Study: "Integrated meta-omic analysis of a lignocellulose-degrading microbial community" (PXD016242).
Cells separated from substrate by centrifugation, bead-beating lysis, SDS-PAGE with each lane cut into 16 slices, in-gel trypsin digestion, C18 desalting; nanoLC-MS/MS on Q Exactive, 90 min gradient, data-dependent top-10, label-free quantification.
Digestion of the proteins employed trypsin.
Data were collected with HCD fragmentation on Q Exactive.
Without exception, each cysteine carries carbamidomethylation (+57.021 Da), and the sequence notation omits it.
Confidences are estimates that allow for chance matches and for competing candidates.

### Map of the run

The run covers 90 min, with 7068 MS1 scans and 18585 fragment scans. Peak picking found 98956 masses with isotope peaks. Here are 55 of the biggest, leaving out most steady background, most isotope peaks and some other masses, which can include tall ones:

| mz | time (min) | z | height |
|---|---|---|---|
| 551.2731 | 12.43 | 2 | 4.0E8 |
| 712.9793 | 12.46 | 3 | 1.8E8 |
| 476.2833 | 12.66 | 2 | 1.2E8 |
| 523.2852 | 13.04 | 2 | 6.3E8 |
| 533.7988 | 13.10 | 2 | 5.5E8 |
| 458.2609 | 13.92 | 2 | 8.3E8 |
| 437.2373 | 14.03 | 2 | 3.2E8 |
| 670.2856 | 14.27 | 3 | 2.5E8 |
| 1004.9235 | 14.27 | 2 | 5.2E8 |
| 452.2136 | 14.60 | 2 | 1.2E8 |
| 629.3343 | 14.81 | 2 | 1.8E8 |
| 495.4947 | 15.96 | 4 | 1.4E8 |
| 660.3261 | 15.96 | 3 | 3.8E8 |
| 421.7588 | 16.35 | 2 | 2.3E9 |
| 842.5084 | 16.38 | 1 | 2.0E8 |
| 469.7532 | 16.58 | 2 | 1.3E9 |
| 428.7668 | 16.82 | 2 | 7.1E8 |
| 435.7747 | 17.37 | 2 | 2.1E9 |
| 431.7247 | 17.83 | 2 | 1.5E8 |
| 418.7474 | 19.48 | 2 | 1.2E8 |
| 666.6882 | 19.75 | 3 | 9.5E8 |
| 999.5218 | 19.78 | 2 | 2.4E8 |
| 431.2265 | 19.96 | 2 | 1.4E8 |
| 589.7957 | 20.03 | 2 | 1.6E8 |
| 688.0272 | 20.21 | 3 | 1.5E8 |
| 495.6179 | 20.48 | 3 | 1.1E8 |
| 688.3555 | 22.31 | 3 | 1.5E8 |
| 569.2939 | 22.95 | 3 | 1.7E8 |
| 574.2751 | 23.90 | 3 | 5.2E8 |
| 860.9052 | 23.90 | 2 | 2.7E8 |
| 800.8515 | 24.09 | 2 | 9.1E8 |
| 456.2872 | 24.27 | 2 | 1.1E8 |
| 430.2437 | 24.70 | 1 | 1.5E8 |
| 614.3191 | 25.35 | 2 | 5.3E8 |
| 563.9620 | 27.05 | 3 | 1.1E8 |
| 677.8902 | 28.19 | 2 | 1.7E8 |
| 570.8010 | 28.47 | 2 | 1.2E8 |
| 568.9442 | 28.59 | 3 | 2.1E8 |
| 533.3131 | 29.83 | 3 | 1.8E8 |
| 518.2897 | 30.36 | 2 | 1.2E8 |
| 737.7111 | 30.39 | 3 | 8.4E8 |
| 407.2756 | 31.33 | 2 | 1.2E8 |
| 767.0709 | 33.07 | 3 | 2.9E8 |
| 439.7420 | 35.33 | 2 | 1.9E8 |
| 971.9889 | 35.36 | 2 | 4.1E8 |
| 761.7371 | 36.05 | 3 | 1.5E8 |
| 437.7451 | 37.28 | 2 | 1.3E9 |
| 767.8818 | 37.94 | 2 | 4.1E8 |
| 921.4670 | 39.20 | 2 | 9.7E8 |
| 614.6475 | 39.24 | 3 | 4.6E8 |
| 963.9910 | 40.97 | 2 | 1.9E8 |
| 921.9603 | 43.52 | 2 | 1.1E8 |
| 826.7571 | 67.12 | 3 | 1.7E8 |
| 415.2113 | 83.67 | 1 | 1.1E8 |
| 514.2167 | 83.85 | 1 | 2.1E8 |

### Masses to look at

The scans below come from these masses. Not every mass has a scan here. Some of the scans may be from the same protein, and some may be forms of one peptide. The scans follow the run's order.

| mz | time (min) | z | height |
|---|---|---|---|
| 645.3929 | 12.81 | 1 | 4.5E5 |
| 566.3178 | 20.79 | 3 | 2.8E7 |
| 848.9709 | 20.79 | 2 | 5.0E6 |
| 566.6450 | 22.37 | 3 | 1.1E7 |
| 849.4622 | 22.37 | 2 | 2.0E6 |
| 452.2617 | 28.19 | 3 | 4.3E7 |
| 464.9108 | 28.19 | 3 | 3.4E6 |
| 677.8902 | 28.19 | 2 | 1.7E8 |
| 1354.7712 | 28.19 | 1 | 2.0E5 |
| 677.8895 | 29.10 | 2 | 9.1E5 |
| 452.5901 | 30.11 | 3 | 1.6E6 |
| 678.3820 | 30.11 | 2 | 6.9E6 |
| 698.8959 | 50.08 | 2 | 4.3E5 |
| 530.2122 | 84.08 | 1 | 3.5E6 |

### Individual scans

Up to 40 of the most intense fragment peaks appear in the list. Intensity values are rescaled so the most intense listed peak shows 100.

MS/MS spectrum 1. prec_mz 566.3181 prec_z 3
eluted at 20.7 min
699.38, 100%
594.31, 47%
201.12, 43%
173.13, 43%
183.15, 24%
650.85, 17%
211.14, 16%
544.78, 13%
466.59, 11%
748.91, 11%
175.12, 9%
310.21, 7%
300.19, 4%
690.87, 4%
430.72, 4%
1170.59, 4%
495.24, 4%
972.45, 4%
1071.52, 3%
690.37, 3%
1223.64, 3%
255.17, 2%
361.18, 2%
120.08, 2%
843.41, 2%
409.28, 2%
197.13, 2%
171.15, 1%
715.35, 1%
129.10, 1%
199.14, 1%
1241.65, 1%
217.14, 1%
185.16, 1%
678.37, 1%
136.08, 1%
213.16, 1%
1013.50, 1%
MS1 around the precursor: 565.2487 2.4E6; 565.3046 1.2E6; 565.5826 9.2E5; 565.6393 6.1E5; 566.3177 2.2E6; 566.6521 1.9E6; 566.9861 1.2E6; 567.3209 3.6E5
Best hit: SLVPIVVEQTNRGER 99%
Protein: ATP-dependent Clp protease proteolytic subunit (clpP, A3DJ10, Acetivibrio thermocellus)
Identified fragments: 171.15 [VV-28 internal] | 173.13 [a2] | 175.12 [y1] | 183.15 [PI-28 internal] | 185.16 [LV-28 internal] | 197.13 [VP internal] | 199.14 [VV internal] | 201.12 [b2] | 211.14 [PI internal] | 213.16 [LV internal] | 300.19 [b3] | 310.21 [LVP internal] | 361.18 [y3] | 409.28 [VPIV internal] | 430.72 [y7^2] | 466.59 [y12^3] | 495.24 [y8^2] | 544.78 [y9^2] | 594.31 [y10^2] | 650.85 [y11^2] | 690.37 [y12-18^2] | 690.87 [y12-17^2] | 699.38 [y12^2] | 715.35 [y6-17] | 748.91 [y13^2] | 843.41 [y7-17] | 972.45 [y8-17] | 1071.52 [y9-17] | 1170.59 [y10-17]

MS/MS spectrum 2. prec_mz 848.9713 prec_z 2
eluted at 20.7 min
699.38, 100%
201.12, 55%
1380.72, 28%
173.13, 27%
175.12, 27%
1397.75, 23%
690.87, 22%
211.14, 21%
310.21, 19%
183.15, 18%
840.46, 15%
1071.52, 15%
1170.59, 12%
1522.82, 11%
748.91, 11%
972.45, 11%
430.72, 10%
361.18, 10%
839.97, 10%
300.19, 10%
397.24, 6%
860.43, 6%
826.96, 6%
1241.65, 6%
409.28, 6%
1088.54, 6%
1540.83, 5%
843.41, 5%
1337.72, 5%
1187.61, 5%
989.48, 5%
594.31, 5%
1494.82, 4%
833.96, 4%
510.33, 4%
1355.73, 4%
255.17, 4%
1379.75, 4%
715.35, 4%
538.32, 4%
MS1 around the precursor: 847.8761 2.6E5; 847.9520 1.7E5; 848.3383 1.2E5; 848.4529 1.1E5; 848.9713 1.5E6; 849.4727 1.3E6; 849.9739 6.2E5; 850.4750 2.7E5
Same neutral mass as scan 1, at another charge and at about the same time. Recurring here: scan 1's b2, b3, y1, y3, y7^2, y10^2, y12^2 and y13^2.
Best hit: SLVPIVVEQTNRGER 99%
Protein: ATP-dependent Clp protease proteolytic subunit (clpP, A3DJ10, Acetivibrio thermocellus)
Identified fragments: 173.13 [a2] | 175.12 [y1] | 183.15 [PI-28 internal] | 201.12 [b2] | 211.14 [PI internal] | 300.19 [b3] | 310.21 [LVP internal] | 361.18 [y3] | 397.24 [b4] | 409.28 [VPIV internal] | 430.72 [y7^2] | 510.33 [b5] | 538.32 [PIVVE internal] | 594.31 [y10^2] | 690.87 [y12-17^2] | 699.38 [y12^2] | 715.35 [y6-17] | 748.91 [y13^2] | 839.97 [precursor-18^2] | 840.46 [precursor-17^2] | 843.41 [y7-17] | 860.43 [y7] | 972.45 [y8-17] | 989.48 [y8] | 1071.52 [y9-17] | 1088.54 [y9] | 1170.59 [y10-17] | 1187.61 [y10] | 1379.75 [y12-18] | 1380.72 [y12-17] | 1397.75 [y12] | 1494.82 [a14] | 1522.82 [b14]

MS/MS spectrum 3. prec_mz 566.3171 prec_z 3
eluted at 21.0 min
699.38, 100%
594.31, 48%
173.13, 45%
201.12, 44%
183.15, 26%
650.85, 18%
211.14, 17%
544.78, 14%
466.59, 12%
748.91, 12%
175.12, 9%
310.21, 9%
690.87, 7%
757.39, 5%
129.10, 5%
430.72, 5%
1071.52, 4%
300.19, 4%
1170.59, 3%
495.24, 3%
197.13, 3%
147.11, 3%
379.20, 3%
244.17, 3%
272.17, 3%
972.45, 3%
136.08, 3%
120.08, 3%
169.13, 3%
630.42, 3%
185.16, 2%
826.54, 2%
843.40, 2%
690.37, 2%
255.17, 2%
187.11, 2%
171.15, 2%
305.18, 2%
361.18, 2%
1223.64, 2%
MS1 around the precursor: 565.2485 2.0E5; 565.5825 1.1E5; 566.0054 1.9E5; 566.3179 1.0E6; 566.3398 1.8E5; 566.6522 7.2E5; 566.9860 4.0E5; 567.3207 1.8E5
Same neutral mass as scan 2, at another charge and at about the same time. Recurring here: that scan's b2, b3, y1, y3, y7^2, y10^2, y12^2 and y13^2.
Best hit: SLVPIVVEQTNRGER 99%
Protein: ATP-dependent Clp protease proteolytic subunit (clpP, A3DJ10, Acetivibrio thermocellus)
Identified fragments: 169.13 [VP-28 internal] | 173.13 [a2] | 175.12 [y1] | 183.15 [PI-28 internal] | 197.13 [VP internal] | 201.12 [b2] | 211.14 [PI internal] | 300.19 [b3] | 310.21 [LVP internal] | 361.18 [y3] | 430.72 [y7^2] | 466.59 [y12^3] | 495.24 [y8^2] | 544.78 [y9^2] | 594.31 [y10^2] | 650.85 [y11^2] | 690.37 [y12-18^2] | 690.87 [y12-17^2] | 699.38 [y12^2] | 748.91 [y13^2] | 843.40 [y7-17] | 972.45 [y8-17] | 1071.52 [y9-17] | 1170.59 [y10-17]

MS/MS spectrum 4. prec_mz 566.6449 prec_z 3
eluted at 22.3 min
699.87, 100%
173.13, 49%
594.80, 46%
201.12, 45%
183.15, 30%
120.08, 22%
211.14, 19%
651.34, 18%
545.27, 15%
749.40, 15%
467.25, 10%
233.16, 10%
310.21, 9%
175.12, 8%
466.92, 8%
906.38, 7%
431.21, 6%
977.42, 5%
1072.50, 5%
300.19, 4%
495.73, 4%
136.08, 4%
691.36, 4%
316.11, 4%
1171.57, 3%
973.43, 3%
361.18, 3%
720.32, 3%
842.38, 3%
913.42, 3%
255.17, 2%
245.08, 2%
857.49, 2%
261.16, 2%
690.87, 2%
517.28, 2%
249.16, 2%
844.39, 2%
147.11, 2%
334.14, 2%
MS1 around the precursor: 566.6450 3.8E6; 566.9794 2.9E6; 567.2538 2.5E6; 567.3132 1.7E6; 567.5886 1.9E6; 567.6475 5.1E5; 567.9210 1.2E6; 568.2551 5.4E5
Against scan 1, the neutral mass is about 0.98 Da heavier. Shared peaks include scan 1's b2, b3, y1 and y3. Shifted by that mass, divided by the ion's charge: that scan's y7^2 to 431.21, y8^2 to 495.73, y9^2 to 545.27, y10^2 to 594.80, y11^2 to 651.34.
Best hit: SLVPIVVEQTN[+0.9840]RGER 60% / SLVPIVVEQ[+0.9840]TNRGER 35%
The peaks do not settle the modification site.
Protein: ATP-dependent Clp protease proteolytic subunit (clpP, A3DJ10, Acetivibrio thermocellus)
Identified fragments for the leading candidate: 173.13 [a2] | 175.12 [y1] | 183.15 [PI-28 internal] | 201.12 [b2] | 211.14 [PI internal] | 300.19 [b3] | 310.21 [LVP internal] | 361.18 [y3] | 431.21 [y7^2] | 466.92 [y12^3] | 467.25 [y12^3 M+1] | 495.73 [y8^2] | 517.28 [y4] | 545.27 [y9^2] | 594.80 [y10^2] | 651.34 [y11^2] | 690.87 [y12-18^2] | 691.36 [y12-17^2] | 699.87 [y12^2] | 749.40 [y13^2] | 844.39 [y7-17] | 973.43 [y8-17] | 1072.50 [y9-17] | 1171.57 [y10-17]

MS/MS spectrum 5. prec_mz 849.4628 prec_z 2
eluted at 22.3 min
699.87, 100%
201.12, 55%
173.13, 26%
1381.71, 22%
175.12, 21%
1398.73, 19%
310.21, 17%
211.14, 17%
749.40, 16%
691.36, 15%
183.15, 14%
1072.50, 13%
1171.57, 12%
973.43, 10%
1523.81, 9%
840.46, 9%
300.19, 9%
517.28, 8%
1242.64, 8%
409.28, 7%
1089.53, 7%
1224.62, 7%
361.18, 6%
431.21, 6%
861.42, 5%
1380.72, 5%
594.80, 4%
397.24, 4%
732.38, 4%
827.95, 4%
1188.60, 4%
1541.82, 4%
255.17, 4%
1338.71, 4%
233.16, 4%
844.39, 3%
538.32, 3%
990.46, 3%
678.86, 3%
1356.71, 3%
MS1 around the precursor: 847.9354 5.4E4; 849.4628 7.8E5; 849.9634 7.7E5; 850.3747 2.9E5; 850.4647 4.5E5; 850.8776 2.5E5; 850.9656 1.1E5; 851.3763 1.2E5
Compared with scan 1, this peptide measures about 0.98 Da heavier. Recurring here: that scan's b2, b3, y1 and y3. Shifted by that mass, divided by the ion's charge: scan 1's y7^2 to 431.21, y10^2 to 594.80, y12^2 to 699.87, y13^2 to 749.40.
Best hit: SLVPIVVEQ[+0.9840]TNRGER 90% / SLVPIVVEQTN[+0.9840]RGER 10%
The peaks do not settle the modification site.
Protein: ATP-dependent Clp protease proteolytic subunit (clpP, A3DJ10, Acetivibrio thermocellus)
Identified fragments for the leading candidate: 173.13 [a2] | 175.12 [y1] | 183.15 [PI-28 internal] | 201.12 [b2] | 211.14 [PI internal] | 300.19 [b3] | 310.21 [LVP internal] | 361.18 [y3] | 397.24 [b4] | 409.28 [VPIV internal] | 431.21 [y7^2] | 517.28 [y4] | 538.32 [PIVVE internal] | 594.80 [y10^2] | 691.36 [y12-17^2] | 699.87 [y12^2] | 732.38 [y6] | 749.40 [y13^2] | 840.46 [precursor-18^2] | 844.39 [y7-17] | 861.42 [y7] | 973.43 [y8-17] | 990.46 [y8] | 1072.50 [y9-17] | 1089.53 [y9] | 1171.57 [y10-17] | 1188.60 [y10] | 1380.72 [y12-18] | 1381.71 [y12-17] | 1398.73 [y12] | 1523.81 [b14]

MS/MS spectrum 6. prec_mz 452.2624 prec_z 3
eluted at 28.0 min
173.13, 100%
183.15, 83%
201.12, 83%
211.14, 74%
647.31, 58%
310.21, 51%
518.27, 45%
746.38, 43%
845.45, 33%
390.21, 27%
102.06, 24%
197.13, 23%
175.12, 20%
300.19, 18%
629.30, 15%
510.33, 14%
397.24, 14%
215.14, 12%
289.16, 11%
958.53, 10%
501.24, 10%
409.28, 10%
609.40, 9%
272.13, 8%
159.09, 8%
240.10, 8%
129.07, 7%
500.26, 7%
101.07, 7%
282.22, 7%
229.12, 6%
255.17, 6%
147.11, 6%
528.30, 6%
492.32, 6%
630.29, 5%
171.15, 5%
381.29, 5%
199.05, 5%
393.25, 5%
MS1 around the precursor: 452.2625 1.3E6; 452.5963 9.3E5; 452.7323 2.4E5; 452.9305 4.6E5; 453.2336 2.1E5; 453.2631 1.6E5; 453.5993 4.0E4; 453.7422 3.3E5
Relative to scan 2, this peptide measures about 342.16 Da lighter. Shared peaks include that scan's b2, b3, b4, b5 and y1. Shifted by that mass, divided by the ion's charge: that scan's y7 to 518.27 (y4 here), y8 to 647.31 (y5 here), y9 to 746.38 (y6 here), y10 to 845.45 (y7 here), y12^2 to 528.30 (y9^2 here).
Best hit: SLVPIVVEQTNR 99%
Protein: ATP-dependent Clp protease proteolytic subunit (clpP, A3DJ10, Acetivibrio thermocellus)
Identified fragments: 101.07 [immonium Q] | 102.06 [immonium E] | 173.13 [a2] | 175.12 [y1] | 183.15 [PI-28 internal] | 197.13 [VP internal] | 201.12 [b2] | 211.14 [PI internal] | 229.12 [VE internal] | 272.13 [y2-17] | 289.16 [y2] | 300.19 [b3] | 310.21 [LVP internal] | 390.21 [y3] | 397.24 [b4] | 409.28 [VPIV internal] | 492.32 [b5-18] | 500.26 [y4-18] | 501.24 [y4-17] | 510.33 [b5] | 518.27 [y4] | 528.30 [y9^2] | 609.40 [b6] | 629.30 [y5-18] | 647.31 [y5] | 746.38 [y6] | 845.45 [y7] | 958.53 [y8]

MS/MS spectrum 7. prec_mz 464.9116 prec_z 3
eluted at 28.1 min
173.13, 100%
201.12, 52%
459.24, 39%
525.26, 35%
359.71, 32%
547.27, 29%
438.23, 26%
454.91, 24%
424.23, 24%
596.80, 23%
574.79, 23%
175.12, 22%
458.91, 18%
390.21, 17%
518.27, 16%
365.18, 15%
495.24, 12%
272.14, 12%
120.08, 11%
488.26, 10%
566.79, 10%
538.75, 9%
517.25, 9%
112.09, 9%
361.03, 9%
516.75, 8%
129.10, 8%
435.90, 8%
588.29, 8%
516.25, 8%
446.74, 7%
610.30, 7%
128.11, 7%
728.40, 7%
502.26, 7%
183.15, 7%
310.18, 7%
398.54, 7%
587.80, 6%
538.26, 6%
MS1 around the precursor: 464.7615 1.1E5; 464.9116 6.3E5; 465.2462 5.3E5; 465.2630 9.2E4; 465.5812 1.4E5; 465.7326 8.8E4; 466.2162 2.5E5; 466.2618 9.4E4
Best hit: SLVPIVVEQTNR and a calcium ion in place of two protons (+37.947 Da), position not fixed by the fragments 40% / something else 60%
Protein: ATP-dependent Clp protease proteolytic subunit (clpP, A3DJ10, Acetivibrio thermocellus), if the peptide is right
Identified fragments: 112.09 [immonium R-17] | 173.13 [a2] | 175.12 [y1] | 201.12 [b2] | 272.14 [y2-17] | 365.18 [y9^3] | 390.21 [y3] | 435.90 [y11^3] | 458.91 [precursor-18^3] | 459.24 [precursor-17^3] | 518.27 [y4] | 538.26 [y9-18^2] | 538.75 [y9-17^2] | 547.27 [y9^2] | 587.80 [y10-18^2] | 588.29 [y10-17^2] | 596.80 [y10^2]

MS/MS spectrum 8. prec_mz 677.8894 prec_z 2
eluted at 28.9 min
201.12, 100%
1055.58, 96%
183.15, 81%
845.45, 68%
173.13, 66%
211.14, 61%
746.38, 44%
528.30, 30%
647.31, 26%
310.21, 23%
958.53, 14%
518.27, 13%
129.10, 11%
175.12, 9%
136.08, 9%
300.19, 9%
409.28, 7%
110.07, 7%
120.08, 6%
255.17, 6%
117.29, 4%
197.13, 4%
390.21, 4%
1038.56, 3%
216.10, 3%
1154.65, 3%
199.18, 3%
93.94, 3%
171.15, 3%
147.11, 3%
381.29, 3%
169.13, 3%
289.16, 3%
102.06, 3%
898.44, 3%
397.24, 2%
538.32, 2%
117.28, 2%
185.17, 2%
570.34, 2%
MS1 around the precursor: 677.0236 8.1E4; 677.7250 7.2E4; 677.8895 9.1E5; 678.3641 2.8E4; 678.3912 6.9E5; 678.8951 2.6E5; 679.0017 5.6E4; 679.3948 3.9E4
The same neutral mass as scan 6, in a different charge state. Shared peaks include that scan's y2, y3, y4, y5, y6, y7, y8 and y9^2.
Best hit: SLVPIVVEQTNR 99%
Protein: ATP-dependent Clp protease proteolytic subunit (clpP, A3DJ10, Acetivibrio thermocellus)
Identified fragments: 102.06 [immonium E] | 169.13 [VP-28 internal] | 173.13 [a2] | 175.12 [y1] | 183.15 [PI-28 internal] | 197.13 [VP internal] | 201.12 [b2] | 211.14 [PI internal] | 216.10 [TN internal] | 289.16 [y2] | 300.19 [b3] | 310.21 [LVP internal] | 390.21 [y3] | 397.24 [b4] | 409.28 [VPIV internal] | 518.27 [y4] | 528.30 [y9^2] | 538.32 [PIVVE internal] | 647.31 [y5] | 746.38 [y6] | 845.45 [y7] | 958.53 [y8] | 1038.56 [y9-17] | 1055.58 [y9] | 1154.65 [y10]

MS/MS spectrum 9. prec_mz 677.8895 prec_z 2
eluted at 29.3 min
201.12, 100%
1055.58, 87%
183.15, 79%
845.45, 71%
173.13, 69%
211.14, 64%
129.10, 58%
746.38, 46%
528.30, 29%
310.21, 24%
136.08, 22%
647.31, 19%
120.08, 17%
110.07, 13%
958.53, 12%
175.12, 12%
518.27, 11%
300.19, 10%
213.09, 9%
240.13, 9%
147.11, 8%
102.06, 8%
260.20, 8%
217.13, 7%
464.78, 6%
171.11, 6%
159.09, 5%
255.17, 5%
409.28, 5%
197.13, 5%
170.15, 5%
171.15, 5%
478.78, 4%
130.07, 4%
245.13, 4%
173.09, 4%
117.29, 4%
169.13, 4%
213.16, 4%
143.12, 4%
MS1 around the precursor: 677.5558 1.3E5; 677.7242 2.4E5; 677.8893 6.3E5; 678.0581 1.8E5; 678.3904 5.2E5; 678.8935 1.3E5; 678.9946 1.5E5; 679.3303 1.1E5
The same precursor as scan 8 and at about the same time. Shared peaks include that scan's y1, y4, y5, y6, y7, y8, y9 and y9^2.
Best hit: SLVPIVVEQTNR 99%
Protein: ATP-dependent Clp protease proteolytic subunit (clpP, A3DJ10, Acetivibrio thermocellus)
Identified fragments: 102.06 [immonium E] | 169.13 [VP-28 internal] | 173.13 [a2] | 175.12 [y1] | 183.15 [PI-28 internal] | 197.13 [VP internal] | 201.12 [b2] | 211.14 [PI internal] | 213.16 [LV internal] | 300.19 [b3] | 310.21 [LVP internal] | 409.28 [VPIV internal] | 518.27 [y4] | 528.30 [y9^2] | 647.31 [y5] | 746.38 [y6] | 845.45 [y7] | 958.53 [y8] | 1055.58 [y9]

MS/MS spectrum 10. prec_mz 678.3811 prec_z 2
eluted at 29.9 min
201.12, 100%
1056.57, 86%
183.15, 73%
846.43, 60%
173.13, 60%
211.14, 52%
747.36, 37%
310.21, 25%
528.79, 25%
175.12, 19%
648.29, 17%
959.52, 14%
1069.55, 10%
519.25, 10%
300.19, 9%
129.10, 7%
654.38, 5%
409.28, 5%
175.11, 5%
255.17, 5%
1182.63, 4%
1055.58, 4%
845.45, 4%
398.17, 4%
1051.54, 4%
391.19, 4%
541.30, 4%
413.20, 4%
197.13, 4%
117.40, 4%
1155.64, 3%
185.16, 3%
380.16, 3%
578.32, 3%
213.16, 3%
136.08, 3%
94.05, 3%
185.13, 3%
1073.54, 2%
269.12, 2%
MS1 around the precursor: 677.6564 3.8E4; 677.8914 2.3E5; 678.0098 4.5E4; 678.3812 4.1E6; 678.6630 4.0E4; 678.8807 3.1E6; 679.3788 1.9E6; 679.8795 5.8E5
Relative to scan 6, this peptide measures about 0.98 Da heavier. The peaks in common include scan 6's b2, b3 and y1. Moved by the same mass: scan 6's y3 to 391.19, y4 to 519.25, y5 to 648.29, y6 to 747.36, y7 to 846.43.
Best hit: SLVPIVVEQTN[+0.9840]R 95%
Protein: ATP-dependent Clp protease proteolytic subunit (clpP, A3DJ10, Acetivibrio thermocellus)
Identified fragments: 173.13 [a2] | 175.12 [y1] | 183.15 [PI-28 internal] | 185.16 [LV-28 internal] | 197.13 [VP internal] | 201.12 [b2] | 211.14 [PI internal] | 213.16 [LV internal] | 300.19 [b3] | 310.21 [LVP internal] | 391.19 [y3] | 409.28 [VPIV internal] | 519.25 [y4] | 528.79 [y9^2] | 578.32 [y10^2] | 648.29 [y5] | 747.36 [y6] | 846.43 [y7] | 959.52 [y8] | 1056.57 [y9] | 1155.64 [y10]

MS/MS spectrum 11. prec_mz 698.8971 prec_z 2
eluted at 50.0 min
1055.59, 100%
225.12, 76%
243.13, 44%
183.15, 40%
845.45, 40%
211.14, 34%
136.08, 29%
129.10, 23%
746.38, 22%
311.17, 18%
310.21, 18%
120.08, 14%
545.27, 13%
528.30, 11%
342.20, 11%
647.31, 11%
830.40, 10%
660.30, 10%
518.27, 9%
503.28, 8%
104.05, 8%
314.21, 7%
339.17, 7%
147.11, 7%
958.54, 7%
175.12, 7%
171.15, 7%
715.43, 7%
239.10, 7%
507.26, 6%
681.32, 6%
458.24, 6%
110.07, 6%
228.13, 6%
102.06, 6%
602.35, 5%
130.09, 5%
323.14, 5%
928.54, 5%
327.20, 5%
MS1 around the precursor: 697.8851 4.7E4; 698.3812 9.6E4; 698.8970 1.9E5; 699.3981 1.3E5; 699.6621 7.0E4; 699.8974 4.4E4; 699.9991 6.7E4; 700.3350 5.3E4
Relative to scan 6, this peptide measures about 42.01 Da heavier. The peaks in common include that scan's y1, y4, y5, y6, y7, y8 and y9^2. Shifted by that mass: scan 6's b2 to 243.13, b3 to 342.20.
Best hit: [+42.0106]-SLVPIVVEQTNR 99%
Protein: ATP-dependent Clp protease proteolytic subunit (clpP, A3DJ10, Acetivibrio thermocellus)
Identified fragments: 102.06 [a1] | 175.12 [y1] | 183.15 [PI-28 internal] | 211.14 [PI internal] | 225.12 [b2-18] | 243.13 [b2] | 310.21 [LVP internal] | 314.21 [a3] | 342.20 [b3] | 518.27 [y4] | 528.30 [y9^2] | 647.31 [y5] | 746.38 [y6] | 845.45 [y7] | 958.54 [y8] | 1055.59 [y9]

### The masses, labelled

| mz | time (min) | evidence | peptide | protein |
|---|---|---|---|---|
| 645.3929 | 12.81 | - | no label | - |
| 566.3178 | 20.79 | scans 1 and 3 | SLVPIVVEQTNRGER | clpP |
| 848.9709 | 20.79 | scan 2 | SLVPIVVEQTNRGER | clpP |
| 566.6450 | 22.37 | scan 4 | SLVPIVVEQTN[+0.9840]RGER (site uncertain) | clpP |
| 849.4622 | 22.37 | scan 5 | SLVPIVVEQ[+0.9840]TNRGER (site uncertain) | clpP |
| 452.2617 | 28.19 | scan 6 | SLVPIVVEQTNR | clpP |
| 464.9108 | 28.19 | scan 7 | SLVPIVVEQTNR and a calcium ion in place of two protons (+37.947 Da), position not fixed by the fragments (only a guess) | clpP, if the peptide is right |
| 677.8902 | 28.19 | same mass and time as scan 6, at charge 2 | SLVPIVVEQTNR | clpP |
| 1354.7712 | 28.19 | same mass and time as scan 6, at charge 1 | SLVPIVVEQTNR | clpP |
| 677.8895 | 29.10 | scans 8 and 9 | SLVPIVVEQTNR | clpP |
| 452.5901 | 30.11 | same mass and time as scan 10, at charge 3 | SLVPIVVEQTN[+0.9840]R | clpP |
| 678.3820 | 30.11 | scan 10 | SLVPIVVEQTN[+0.9840]R | clpP |
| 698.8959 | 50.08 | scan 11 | [+42.0106]-SLVPIVVEQTNR | clpP |
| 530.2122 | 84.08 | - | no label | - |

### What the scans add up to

- Scans 1, 2, 3, 4, 5, 6, 8, 9, 10 and 11: 2 peptides of ATP-dependent Clp protease proteolytic subunit (clpP, A3DJ10, Acetivibrio thermocellus). These scans cover residues 2-16 of its 194 residues. Scan 7 may belong here too.